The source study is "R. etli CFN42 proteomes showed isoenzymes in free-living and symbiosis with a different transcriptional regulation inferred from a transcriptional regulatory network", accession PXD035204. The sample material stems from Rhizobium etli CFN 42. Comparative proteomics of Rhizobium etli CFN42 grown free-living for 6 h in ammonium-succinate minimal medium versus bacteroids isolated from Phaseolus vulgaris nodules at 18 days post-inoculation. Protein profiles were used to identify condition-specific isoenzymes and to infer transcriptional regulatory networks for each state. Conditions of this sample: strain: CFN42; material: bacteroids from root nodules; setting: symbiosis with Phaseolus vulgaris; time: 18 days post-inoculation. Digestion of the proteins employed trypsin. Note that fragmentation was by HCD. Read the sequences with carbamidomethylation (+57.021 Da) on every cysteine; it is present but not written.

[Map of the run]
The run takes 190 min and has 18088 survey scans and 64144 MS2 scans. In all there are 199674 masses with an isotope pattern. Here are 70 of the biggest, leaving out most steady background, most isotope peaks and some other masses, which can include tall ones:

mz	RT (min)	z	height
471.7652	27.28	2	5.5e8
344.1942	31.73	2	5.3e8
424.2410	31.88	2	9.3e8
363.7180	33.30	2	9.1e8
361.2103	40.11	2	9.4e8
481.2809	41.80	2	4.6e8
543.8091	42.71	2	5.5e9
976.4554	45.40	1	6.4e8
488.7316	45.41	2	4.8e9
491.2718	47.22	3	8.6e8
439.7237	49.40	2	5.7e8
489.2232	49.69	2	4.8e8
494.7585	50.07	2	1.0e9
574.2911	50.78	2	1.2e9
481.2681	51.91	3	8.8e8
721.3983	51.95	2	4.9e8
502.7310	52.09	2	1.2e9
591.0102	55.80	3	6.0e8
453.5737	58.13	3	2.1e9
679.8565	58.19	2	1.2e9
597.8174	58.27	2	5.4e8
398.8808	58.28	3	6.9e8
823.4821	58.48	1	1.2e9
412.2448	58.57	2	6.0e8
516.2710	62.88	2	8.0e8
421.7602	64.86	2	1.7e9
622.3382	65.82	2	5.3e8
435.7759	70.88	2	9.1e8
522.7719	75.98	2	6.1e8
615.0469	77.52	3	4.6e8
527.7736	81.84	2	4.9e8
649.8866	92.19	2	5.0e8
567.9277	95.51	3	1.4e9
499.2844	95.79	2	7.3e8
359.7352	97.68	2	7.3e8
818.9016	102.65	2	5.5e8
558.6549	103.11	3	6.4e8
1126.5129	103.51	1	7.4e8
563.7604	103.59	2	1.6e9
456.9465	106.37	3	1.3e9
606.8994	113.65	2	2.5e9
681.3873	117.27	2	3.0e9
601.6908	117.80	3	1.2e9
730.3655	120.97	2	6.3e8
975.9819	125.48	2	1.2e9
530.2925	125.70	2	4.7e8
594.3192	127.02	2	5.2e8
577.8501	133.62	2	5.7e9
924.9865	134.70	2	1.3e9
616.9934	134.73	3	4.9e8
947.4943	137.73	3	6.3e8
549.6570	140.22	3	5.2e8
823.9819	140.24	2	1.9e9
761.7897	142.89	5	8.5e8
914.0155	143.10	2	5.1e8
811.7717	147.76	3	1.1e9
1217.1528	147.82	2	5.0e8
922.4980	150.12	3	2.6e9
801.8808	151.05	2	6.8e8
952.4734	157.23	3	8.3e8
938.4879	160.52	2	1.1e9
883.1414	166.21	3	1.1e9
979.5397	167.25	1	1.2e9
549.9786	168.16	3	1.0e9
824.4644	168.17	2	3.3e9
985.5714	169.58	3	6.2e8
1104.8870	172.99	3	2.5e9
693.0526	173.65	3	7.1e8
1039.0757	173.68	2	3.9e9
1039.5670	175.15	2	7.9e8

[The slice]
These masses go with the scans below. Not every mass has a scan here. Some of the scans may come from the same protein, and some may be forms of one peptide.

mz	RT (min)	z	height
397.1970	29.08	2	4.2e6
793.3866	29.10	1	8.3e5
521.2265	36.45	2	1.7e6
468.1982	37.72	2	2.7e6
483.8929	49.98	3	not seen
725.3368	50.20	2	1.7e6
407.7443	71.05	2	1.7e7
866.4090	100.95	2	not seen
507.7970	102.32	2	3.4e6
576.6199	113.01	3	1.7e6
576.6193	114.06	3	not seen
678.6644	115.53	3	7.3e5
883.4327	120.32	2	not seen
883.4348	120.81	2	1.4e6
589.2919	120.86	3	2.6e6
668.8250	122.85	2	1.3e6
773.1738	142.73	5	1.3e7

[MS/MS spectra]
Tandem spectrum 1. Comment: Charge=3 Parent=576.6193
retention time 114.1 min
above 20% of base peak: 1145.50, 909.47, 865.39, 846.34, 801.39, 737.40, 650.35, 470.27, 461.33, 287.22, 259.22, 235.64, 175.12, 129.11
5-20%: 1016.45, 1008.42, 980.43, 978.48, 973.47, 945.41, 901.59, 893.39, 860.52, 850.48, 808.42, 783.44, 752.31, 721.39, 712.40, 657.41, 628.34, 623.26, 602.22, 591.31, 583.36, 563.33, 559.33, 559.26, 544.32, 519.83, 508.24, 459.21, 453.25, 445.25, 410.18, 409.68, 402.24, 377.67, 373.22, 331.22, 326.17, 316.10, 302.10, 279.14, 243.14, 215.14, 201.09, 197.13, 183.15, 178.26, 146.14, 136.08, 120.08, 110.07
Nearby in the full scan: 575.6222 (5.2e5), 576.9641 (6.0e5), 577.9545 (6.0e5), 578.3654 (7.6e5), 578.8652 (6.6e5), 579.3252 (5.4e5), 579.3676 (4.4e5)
Peak assignments: 175.12 -> y1 +R, 373.22 -> y3 +PT, 470.27 -> y4 +P, 235.64 -> y4(2+), 583.36 -> y5 +I, 712.40 -> y6 +E, 783.44 -> y7 +A, 602.22 -> b5, 846.34 -> b7 +PF, 945.41 -> b8 +V, 1016.45 -> b9 +A, 1145.50 -> b10 +E, 453.25 -> y4-NH3, 110.07 -> imm(H), 120.08 -> imm(F), 136.08 -> imm(Y)
First choice: ADYHDPFVAEIPPTR (99%)
Protein: Probable UDP-glucose 6-dehydrogenase/GDP-mannose 6-dehydrogenase protein (RHE_PE00044, Q2K037)

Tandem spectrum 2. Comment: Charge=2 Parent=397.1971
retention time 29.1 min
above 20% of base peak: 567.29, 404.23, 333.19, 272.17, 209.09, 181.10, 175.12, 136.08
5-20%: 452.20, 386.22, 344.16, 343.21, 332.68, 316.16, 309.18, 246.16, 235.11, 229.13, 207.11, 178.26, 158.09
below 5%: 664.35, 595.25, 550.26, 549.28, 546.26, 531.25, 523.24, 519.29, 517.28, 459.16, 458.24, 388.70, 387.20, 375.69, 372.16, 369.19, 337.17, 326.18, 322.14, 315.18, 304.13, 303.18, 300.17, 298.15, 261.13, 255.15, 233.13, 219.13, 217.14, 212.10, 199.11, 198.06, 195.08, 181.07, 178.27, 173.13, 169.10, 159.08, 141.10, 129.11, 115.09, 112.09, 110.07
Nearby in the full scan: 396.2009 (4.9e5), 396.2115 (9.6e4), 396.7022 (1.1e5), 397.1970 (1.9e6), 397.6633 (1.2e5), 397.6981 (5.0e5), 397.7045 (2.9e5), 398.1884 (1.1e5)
Peak assignments: 175.12 -> y1 +R, 246.16 -> y2 +A, 333.19 -> y3 +S, 404.23 -> y4 +A, 567.29 -> y5 +Y, 664.35 -> y6 +P, 332.68 -> y6(2+), 158.09 -> y1-NH3, 229.13 -> y2-NH3, 315.18 -> y3-H2O, 316.16 -> y3-NH3, 386.22 -> y4-H2O, 387.20 -> y4-NH3, 549.28 -> y5-H2O, 550.26 -> y5-NH3, 209.09 -> b2-H2O, 372.16 -> b3-H2O, 199.11 -> a2, 159.08 -> internal AS, 207.11 -> internal YA-CO, 233.13 -> internal PY-CO, 235.11 -> internal YA, 261.13 -> internal PY, 304.13 -> internal YAS-H2O, 322.14 -> internal YAS, 112.09 -> imm(R-NH3), 136.08 -> imm(Y)
First choice: EPYASAR (99%)
Protein: Sarcosine dehydrogenase protein (RHE_PE00084, Q2K078)

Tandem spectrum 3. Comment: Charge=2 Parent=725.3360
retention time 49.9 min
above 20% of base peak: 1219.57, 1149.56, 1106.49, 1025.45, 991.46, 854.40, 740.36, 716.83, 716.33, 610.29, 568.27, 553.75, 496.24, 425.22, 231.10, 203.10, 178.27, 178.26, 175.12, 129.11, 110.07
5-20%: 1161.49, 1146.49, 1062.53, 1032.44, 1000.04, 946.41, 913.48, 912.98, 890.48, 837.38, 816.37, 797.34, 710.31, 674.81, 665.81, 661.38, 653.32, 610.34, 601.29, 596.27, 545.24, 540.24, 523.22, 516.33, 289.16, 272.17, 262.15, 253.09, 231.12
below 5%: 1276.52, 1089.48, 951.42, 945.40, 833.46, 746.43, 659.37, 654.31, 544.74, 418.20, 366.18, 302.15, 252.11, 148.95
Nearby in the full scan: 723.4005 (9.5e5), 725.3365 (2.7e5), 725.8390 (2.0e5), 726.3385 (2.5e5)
Peak assignments: 175.12 -> y1 +R, 262.15 -> y2 +S, 425.22 -> y3 +Y, 540.24 -> y4 +D, 740.36 -> y6 +SI, 854.40 -> y7 +N, 991.46 -> y8 +H, 496.24 -> y8(2+), 1106.49 -> y9 +D, 553.75 -> y9(2+), 1219.57 -> y10 +I, 610.29 -> y10(2+), 674.81 -> y11(2+) +E, 231.10 -> b2 +TE, 596.27 -> b5 +IDH, 710.31 -> b6 +N, 797.34 -> b7 +S, 1025.45 -> b9 +ID, 523.22 -> y4-NH3, 837.38 -> y7-NH3, 544.74 -> y9-H2O(2+), 545.24 -> y9-NH3(2+), 601.29 -> y10-H2O(2+), 665.81 -> y11-H2O(2+), 203.10 -> a2, 568.27 -> a5, 716.33 -> prec-H2O(2+), 716.83 -> prec-NH3(2+), 252.11 -> internal HN, 253.09 -> internal DH, 366.18 -> internal IDH, 110.07 -> imm(H)
First choice: TEIDHNSIDYSR (99%)
Protein: Sarcosine dehydrogenase protein (RHE_PE00084, Q2K078)

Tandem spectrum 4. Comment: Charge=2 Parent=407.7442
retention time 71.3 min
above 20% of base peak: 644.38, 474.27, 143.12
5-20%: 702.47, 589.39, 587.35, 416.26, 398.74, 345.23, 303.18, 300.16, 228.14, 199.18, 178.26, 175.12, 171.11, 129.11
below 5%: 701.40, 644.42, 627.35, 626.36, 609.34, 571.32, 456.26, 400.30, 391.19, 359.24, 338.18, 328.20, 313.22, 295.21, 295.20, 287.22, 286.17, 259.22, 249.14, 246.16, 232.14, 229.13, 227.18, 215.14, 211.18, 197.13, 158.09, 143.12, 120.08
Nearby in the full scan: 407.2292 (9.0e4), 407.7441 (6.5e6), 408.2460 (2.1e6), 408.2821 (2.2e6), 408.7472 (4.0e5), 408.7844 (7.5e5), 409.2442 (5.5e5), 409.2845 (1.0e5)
Peak assignments: 175.12 -> y1 +R, 246.16 -> y2 +A, 345.23 -> y3 +V, 474.27 -> y4 +E, 587.35 -> y5 +L, 644.38 -> y6 +G, 171.11 -> b2 +GI, 228.14 -> b3 +G, 158.09 -> y1-NH3, 229.13 -> y2-NH3, 328.20 -> y3-NH3, 456.26 -> y4-H2O, 626.36 -> y6-H2O, 627.35 -> y6-NH3, 143.12 -> a2, 398.74 -> prec-H2O(2+), 300.16 -> internal GLE
First choice: GIGLEVAR (65%); or IGGLEVAR (25%)
Different peptides fit this precursor.

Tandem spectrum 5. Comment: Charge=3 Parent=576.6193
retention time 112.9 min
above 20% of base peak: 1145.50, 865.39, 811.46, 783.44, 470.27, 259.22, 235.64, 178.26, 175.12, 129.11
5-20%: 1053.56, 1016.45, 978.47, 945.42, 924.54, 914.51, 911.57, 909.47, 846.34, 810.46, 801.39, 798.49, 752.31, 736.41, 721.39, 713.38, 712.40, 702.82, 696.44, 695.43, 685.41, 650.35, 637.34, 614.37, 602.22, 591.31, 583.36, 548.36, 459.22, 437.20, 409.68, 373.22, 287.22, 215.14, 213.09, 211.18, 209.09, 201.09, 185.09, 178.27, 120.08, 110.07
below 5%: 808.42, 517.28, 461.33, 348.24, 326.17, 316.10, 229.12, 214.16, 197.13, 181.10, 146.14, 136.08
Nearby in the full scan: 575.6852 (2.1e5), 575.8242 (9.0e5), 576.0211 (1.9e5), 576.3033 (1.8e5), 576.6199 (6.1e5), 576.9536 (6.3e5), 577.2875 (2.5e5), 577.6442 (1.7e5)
The same precursor as scan 1. The peaks in common include that scan's b10, y1, y3, y4, y4(2+), y5, y6 and y7.
Peak assignments: 175.12 -> y1 +R, 373.22 -> y3 +PT, 470.27 -> y4 +P, 235.64 -> y4(2+), 583.36 -> y5 +I, 712.40 -> y6 +E, 783.44 -> y7 +A, 602.22 -> b5, 846.34 -> b7 +PF, 945.42 -> b8 +V, 1016.45 -> b9 +A, 1145.50 -> b10 +E, 110.07 -> imm(H), 120.08 -> imm(F), 136.08 -> imm(Y)
First choice: ADYHDPFVAEIPPTR (99%)
Protein: Probable UDP-glucose 6-dehydrogenase/GDP-mannose 6-dehydrogenase protein (RHE_PE00044, Q2K037)

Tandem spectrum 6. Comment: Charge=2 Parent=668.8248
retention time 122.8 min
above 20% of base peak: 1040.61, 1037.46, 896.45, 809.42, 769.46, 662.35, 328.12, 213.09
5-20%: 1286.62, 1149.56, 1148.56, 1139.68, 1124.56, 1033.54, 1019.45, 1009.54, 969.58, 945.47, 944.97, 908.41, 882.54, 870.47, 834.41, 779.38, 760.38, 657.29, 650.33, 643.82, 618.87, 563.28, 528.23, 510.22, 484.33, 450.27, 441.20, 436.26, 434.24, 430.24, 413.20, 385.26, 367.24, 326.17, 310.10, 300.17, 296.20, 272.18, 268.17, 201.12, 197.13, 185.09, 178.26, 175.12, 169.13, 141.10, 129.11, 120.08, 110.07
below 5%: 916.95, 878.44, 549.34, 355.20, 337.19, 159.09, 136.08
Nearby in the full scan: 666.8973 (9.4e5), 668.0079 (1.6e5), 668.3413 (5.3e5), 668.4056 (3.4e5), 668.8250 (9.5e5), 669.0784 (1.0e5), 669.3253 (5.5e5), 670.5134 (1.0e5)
Peak assignments: 175.12 -> y1 +R, 434.24 -> y4 +ATS, 563.28 -> y5 +E, 662.35 -> y6 +V, 809.42 -> y7 +F, 896.45 -> y8 +S, 1009.54 -> y9 +L, 1124.56 -> y10 +D, 213.09 -> b2 +DP, 328.12 -> b3 +D, 441.20 -> b4 +L, 528.23 -> b5 +S, 878.44 -> y8-H2O, 310.10 -> b3-H2O, 510.22 -> b5-H2O, 657.29 -> b6-H2O, 185.09 -> a2, 413.20 -> a4, 201.12 -> internal LS, 326.17 -> internal PDL, 120.08 -> imm(F)
First choice: DPDLSFVEATSR (99%)
Protein: Probable UDP-glucose 6-dehydrogenase/GDP-mannose 6-dehydrogenase protein (RHE_PE00044, Q2K037)
Apparently also in the isolation window: IGFQTGLHDYGAEEVPLR (3+), giving 385.26 -> y3, 484.33 -> y4, 870.47 -> y8, 1033.54 -> y9, 1148.56 -> y10

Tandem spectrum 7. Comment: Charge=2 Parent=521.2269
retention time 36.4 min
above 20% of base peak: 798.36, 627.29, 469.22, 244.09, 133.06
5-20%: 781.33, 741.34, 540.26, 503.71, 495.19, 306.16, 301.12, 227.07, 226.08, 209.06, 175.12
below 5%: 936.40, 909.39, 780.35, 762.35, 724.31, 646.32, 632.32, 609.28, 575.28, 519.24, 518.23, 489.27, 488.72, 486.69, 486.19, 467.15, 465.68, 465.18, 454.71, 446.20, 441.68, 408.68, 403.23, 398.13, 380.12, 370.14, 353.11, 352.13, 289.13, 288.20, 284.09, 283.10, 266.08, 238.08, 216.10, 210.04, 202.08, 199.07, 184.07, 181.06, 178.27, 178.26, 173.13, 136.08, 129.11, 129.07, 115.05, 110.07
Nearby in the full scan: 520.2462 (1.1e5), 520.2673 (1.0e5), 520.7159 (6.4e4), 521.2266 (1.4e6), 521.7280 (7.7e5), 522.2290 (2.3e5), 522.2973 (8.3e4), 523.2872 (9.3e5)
Peak assignments: 175.12 -> y1 +R, 306.16 -> y2 +M, 469.22 -> y3 +Y, 540.26 -> y4 +A, 627.29 -> y5 +S, 741.34 -> y6 +N, 798.36 -> y7 +G, 244.09 -> b2 +DQ, 301.12 -> b3 +G, 289.13 -> y2-NH3, 609.28 -> y5-H2O, 724.31 -> y6-NH3, 780.35 -> y7-H2O, 781.33 -> y7-NH3, 909.39 -> y8-NH3, 454.71 -> y8-H2O(2+), 226.08 -> b2-H2O, 227.07 -> b2-NH3, 283.10 -> b3-H2O, 284.09 -> b3-NH3, 398.13 -> b4-NH3, 216.10 -> a2, 184.07 -> internal NS-H2O, 202.08 -> internal NS, 136.08 -> imm(Y)
First choice: DQGNSAYMR (99%)
Protein: Sarcosine dehydrogenase protein (RHE_PE00084, Q2K078)

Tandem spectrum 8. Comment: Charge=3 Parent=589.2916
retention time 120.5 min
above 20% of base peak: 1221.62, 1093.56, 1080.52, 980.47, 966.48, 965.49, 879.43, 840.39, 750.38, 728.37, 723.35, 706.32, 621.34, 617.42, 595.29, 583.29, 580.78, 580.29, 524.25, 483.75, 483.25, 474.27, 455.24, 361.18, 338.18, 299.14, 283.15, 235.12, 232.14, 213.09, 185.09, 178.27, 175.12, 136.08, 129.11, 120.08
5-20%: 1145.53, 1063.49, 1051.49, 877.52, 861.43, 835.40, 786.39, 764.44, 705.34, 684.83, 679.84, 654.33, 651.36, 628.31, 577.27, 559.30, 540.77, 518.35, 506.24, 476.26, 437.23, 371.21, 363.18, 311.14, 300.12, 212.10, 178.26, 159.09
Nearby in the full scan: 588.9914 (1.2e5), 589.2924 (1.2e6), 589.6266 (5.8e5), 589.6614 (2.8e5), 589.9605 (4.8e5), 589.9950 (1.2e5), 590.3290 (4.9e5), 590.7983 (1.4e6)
Peak assignments: 175.12 -> y1 +R, 232.14 -> y2 +G, 361.18 -> y3 +E, 474.27 -> y4 +I, 621.34 -> y5 +F, 750.38 -> y6 +E, 879.43 -> y7 +E, 980.47 -> y8 +T, 1093.56 -> y9 +L, 1221.62 -> y10 +Q, 679.84 -> y11(2+) +H, 728.37 -> y12(2+) +P, 311.14 -> b2 +FY, 786.39 -> b6, 1145.53 -> b9 +TEE, 283.15 -> a2, 583.29 -> prec-H2O(3+), 363.18 -> internal PHQ, 476.26 -> internal PHQL, 120.08 -> imm(F), 136.08 -> imm(Y)
First choice: FYPHQLTEEFIEGR (99%)
Protein: Sarcosine dehydrogenase protein (RHE_PE00084, Q2K078)

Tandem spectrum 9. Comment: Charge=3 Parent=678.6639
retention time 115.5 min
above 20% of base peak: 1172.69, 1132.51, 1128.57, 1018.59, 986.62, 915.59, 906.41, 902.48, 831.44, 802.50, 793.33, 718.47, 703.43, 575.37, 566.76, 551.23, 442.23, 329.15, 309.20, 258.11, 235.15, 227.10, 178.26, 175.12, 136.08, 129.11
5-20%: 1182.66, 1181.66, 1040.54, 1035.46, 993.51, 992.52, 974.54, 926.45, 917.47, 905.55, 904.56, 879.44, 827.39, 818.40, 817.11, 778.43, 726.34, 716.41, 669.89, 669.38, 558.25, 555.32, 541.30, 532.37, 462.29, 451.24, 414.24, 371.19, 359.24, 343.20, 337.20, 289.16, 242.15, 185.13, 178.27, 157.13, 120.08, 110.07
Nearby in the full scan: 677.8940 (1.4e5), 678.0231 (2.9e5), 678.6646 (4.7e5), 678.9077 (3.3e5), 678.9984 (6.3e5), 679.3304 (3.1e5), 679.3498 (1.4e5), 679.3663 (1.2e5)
Peak assignments: 175.12 -> y1 +R, 551.23 -> y4 +SCE, 793.33 -> y6 +NQ, 906.41 -> y7 +L, 1035.46 -> y8 +E, 1132.51 -> y9 +P, 566.76 -> y9(2+), 716.41 -> b6, 831.44 -> b7 +D, 902.48 -> b8 +A, 1128.57 -> b10 +PE, 558.25 -> y9-NH3(2+), 120.08 -> imm(F)
First choice: FRLEGIDAPELNQSCER (99%)
Protein: Succinoglycan biosynthesis protein (RHE_CH02440, Q2K7G9)

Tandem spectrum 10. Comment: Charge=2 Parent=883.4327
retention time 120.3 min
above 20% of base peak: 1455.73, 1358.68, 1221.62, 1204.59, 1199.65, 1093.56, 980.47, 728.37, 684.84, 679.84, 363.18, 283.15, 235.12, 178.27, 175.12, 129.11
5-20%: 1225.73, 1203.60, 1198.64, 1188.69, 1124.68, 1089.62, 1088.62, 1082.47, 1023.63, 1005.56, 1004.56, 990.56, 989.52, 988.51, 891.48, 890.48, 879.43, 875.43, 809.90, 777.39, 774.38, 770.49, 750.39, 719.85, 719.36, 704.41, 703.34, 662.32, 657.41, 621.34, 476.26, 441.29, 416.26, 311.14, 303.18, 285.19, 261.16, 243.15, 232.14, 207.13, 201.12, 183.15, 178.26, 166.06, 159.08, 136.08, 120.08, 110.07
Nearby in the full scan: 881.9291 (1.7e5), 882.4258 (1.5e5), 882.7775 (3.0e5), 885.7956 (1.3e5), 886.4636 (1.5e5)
Same neutral mass as scan 8, at another charge and at about the same time. The peaks in common include that scan's y5, y6, y7, y8, y9, y10, y11(2+) and y12(2+).
Peak assignments: 175.12 -> y1 +R, 232.14 -> y2 +G, 621.34 -> y5 +FIE, 750.39 -> y6 +E, 879.43 -> y7 +E, 980.47 -> y8 +T, 1093.56 -> y9 +L, 1221.62 -> y10 +Q, 1358.68 -> y11 +H, 679.84 -> y11(2+), 1455.73 -> y12 +P, 728.37 -> y12(2+), 809.90 -> y13(2+) +Y, 311.14 -> b2 +FY, 703.34 -> b11(2+), 1203.60 -> y10-H2O, 1204.59 -> y10-NH3, 719.36 -> y12-H2O(2+), 719.85 -> y12-NH3(2+), 283.15 -> a2, 207.13 -> internal PH-CO, 235.12 -> internal PH, 363.18 -> internal PHQ, 476.26 -> internal PHQL, 110.07 -> imm(H), 120.08 -> imm(F), 136.08 -> imm(Y)
First choice: FYPHQLTEEFIEGR (99%)
Protein: Sarcosine dehydrogenase protein (RHE_PE00084, Q2K078)

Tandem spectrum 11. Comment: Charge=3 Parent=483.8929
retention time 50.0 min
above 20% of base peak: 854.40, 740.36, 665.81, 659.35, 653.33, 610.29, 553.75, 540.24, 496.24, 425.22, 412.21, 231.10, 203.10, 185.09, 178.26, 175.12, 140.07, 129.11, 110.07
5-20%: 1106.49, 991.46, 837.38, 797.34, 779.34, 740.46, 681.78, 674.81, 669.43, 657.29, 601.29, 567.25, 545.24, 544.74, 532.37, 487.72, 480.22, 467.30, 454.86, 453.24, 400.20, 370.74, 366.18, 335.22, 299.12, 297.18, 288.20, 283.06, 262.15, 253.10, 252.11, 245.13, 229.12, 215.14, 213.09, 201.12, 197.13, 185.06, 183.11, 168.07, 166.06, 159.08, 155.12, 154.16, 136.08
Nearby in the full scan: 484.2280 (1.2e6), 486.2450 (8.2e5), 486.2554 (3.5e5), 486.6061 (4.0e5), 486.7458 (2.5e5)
Same neutral mass as scan 3, at another charge and at about the same time. The peaks in common include scan 3's y6, y7, y8, y8(2+), y9, y9(2+), y10(2+) and y11(2+).
Peak assignments: 175.12 -> y1 +R, 262.15 -> y2 +S, 425.22 -> y3 +Y, 540.24 -> y4 +D, 653.33 -> y5 +I, 740.36 -> y6 +S, 854.40 -> y7 +N, 991.46 -> y8 +H, 496.24 -> y8(2+), 1106.49 -> y9 +D, 553.75 -> y9(2+), 610.29 -> y10(2+) +I, 674.81 -> y11(2+) +E, 231.10 -> b2 +TE, 797.34 -> b7, 245.13 -> y2-NH3, 837.38 -> y7-NH3, 487.72 -> y8-NH3(2+), 544.74 -> y9-H2O(2+), 545.24 -> y9-NH3(2+), 601.29 -> y10-H2O(2+), 665.81 -> y11-H2O(2+), 213.09 -> b2-H2O, 779.34 -> b7-H2O, 203.10 -> a2, 183.11 -> internal SI-H2O, 201.12 -> internal SI, 229.12 -> internal ID, 252.11 -> internal HN, 253.10 -> internal DH, 366.18 -> internal IDH, 480.22 -> internal IDHN, 110.07 -> imm(H), 136.08 -> imm(Y)
First choice: TEIDHNSIDYSR (99%)
Protein: Sarcosine dehydrogenase protein (RHE_PE00084, Q2K078)

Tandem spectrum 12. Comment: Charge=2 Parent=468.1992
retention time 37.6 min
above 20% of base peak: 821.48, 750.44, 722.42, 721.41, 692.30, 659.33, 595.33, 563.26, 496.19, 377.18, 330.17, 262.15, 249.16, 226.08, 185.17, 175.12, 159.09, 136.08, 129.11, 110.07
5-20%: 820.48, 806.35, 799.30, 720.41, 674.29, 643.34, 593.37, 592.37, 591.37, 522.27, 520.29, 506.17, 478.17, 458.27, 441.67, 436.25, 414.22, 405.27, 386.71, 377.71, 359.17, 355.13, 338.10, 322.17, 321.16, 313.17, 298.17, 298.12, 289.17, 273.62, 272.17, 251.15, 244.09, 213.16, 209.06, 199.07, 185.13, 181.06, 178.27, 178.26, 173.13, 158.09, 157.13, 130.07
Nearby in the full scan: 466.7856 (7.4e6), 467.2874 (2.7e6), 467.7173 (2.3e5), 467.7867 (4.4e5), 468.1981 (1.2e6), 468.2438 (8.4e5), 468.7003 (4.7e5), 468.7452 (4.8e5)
Peak assignments: 175.12 -> y1 +R, 262.15 -> y2 +S, 377.18 -> y3 +D, 563.26 -> y4 +W, 692.30 -> y5 +E, 806.35 -> y6 +N, 244.09 -> b2 +EN, 158.09 -> y1-NH3, 359.17 -> y3-H2O, 273.62 -> y4-NH3(2+), 674.29 -> y5-H2O, 226.08 -> b2-H2O, 355.13 -> b3-H2O, 159.09 -> imm(W)
First choice: ENEWDSR (99%)
Protein: Sarcosine dehydrogenase protein (RHE_PE00084, Q2K078)

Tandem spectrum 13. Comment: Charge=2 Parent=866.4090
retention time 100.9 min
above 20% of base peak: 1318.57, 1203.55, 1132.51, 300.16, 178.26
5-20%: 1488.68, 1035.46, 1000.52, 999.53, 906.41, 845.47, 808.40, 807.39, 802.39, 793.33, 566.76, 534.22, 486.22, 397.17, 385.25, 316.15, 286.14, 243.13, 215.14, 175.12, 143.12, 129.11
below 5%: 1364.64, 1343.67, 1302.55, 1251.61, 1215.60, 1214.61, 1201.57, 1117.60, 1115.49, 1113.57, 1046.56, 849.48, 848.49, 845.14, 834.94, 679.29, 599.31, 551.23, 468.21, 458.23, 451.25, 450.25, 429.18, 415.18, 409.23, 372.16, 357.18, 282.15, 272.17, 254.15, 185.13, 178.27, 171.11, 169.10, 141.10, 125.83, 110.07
Peak assignments: 175.12 -> y1 +R, 551.23 -> y4 +SCE, 679.29 -> y5 +Q, 793.33 -> y6 +N, 906.41 -> y7 +L, 1035.46 -> y8 +E, 1132.51 -> y9 +P, 566.76 -> y9(2+), 1203.55 -> y10 +A, 1318.57 -> y11 +D, 1488.68 -> y13 +GI, 243.13 -> b2 +LE, 300.16 -> b3 +G, 599.31 -> b6 +IDA, 1115.49 -> y9-NH3, 282.15 -> b3-H2O, 807.39 -> b8-H2O, 215.14 -> a2, 141.10 -> internal AP-CO, 143.12 -> internal GI-CO, 169.10 -> internal AP, 171.11 -> internal GI, 286.14 -> internal GID, 357.18 -> internal ELN, 415.18 -> internal EGID, 808.40 -> b8-H2O M+1
First choice: LEGIDAPELNQSCER isolated at M+1 (99%)
Protein: Succinoglycan biosynthesis protein (RHE_CH02440, Q2K7G9)

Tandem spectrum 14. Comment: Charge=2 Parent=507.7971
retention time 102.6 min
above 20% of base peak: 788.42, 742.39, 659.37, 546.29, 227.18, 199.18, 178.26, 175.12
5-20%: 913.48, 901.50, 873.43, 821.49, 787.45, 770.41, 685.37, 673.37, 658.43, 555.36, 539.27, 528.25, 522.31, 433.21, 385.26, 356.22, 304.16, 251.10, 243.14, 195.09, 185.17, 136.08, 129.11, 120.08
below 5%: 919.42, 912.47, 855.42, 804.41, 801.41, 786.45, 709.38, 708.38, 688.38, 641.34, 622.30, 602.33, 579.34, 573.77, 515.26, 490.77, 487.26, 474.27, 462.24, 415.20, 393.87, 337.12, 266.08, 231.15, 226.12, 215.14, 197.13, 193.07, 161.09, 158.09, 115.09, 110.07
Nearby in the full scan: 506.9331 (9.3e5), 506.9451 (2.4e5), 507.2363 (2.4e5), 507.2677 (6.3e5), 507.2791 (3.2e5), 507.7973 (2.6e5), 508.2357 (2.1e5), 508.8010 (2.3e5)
Peak assignments: 175.12 -> y1 +R, 304.16 -> y2 +E, 433.21 -> y3 +E, 546.29 -> y4 +I, 659.37 -> y5 +I, 788.42 -> y6 +E, 901.50 -> y7 +I, 227.18 -> b2 +LI, 356.22 -> b3 +E, 158.09 -> y1-NH3, 770.41 -> y6-H2O, 199.18 -> a2, 215.14 -> internal IE-CO, 243.14 -> internal IE
First choice: LIEIIEER (99%)
Protein: Probable UDP-glucose 6-dehydrogenase/GDP-mannose 6-dehydrogenase protein (RHE_PE00044, Q2K037)
Apparently also in the isolation window: AAMGYSFLR (2+), giving 522.31 -> y4, 685.37 -> y5, 742.39 -> y6, 873.43 -> y7

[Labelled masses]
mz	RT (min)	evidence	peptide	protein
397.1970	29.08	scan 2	EPYASAR	Sarcosine dehydrogenase protein (Q2K078)
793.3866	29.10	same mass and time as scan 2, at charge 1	EPYASAR	Sarcosine dehydrogenase protein (Q2K078)
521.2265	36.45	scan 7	DQGNSAYMR	Sarcosine dehydrogenase protein (Q2K078)
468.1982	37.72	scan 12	ENEWDSR	Sarcosine dehydrogenase protein (Q2K078)
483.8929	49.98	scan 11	TEIDHNSIDYSR	Sarcosine dehydrogenase protein (Q2K078)
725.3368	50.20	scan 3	TEIDHNSIDYSR	Sarcosine dehydrogenase protein (Q2K078)
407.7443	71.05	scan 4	GIGLEVAR (uncertain)	-
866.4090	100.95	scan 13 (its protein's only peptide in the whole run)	LEGIDAPELNQSCER isolated at M+1	Succinoglycan biosynthesis protein (Q2K7G9) (rests on one peptide)
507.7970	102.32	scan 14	LIEIIEER	Probable UDP-glucose 6-dehydrogenase/GDP-mannose 6-dehydrogenase protein (Q2K037)
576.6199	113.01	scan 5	ADYHDPFVAEIPPTR	Probable UDP-glucose 6-dehydrogenase/GDP-mannose 6-dehydrogenase protein (Q2K037)
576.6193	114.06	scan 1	ADYHDPFVAEIPPTR	Probable UDP-glucose 6-dehydrogenase/GDP-mannose 6-dehydrogenase protein (Q2K037)
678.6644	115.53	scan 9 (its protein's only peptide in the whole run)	FRLEGIDAPELNQSCER	Succinoglycan biosynthesis protein (Q2K7G9) (rests on one peptide)
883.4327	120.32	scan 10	FYPHQLTEEFIEGR	Sarcosine dehydrogenase protein (Q2K078)
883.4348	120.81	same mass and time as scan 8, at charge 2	FYPHQLTEEFIEGR	Sarcosine dehydrogenase protein (Q2K078)
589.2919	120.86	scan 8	FYPHQLTEEFIEGR	Sarcosine dehydrogenase protein (Q2K078)
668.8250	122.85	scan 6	DPDLSFVEATSR	Probable UDP-glucose 6-dehydrogenase/GDP-mannose 6-dehydrogenase protein (Q2K037)
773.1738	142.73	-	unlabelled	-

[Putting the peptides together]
- Scans 1, 5, 6 and 14: 3 peptides of Probable UDP-glucose 6-dehydrogenase/GDP-mannose 6-dehydrogenase protein (RHE_PE00044, Q2K037). These scans cover residues 238-249, 485-492 and 496-510 of its 575 residues.
- Scans 2, 3, 7, 8, 10, 11 and 12: 5 peptides of Sarcosine dehydrogenase protein (RHE_PE00084, Q2K078). These scans cover residues 254-262, 388-413, 430-436 and 484-490 of its 853 residues.
- Scans 9 and 13: 2 peptides of Succinoglycan biosynthesis protein (RHE_CH02440, Q2K7G9). These scans cover residues 55-71 of its 185 residues.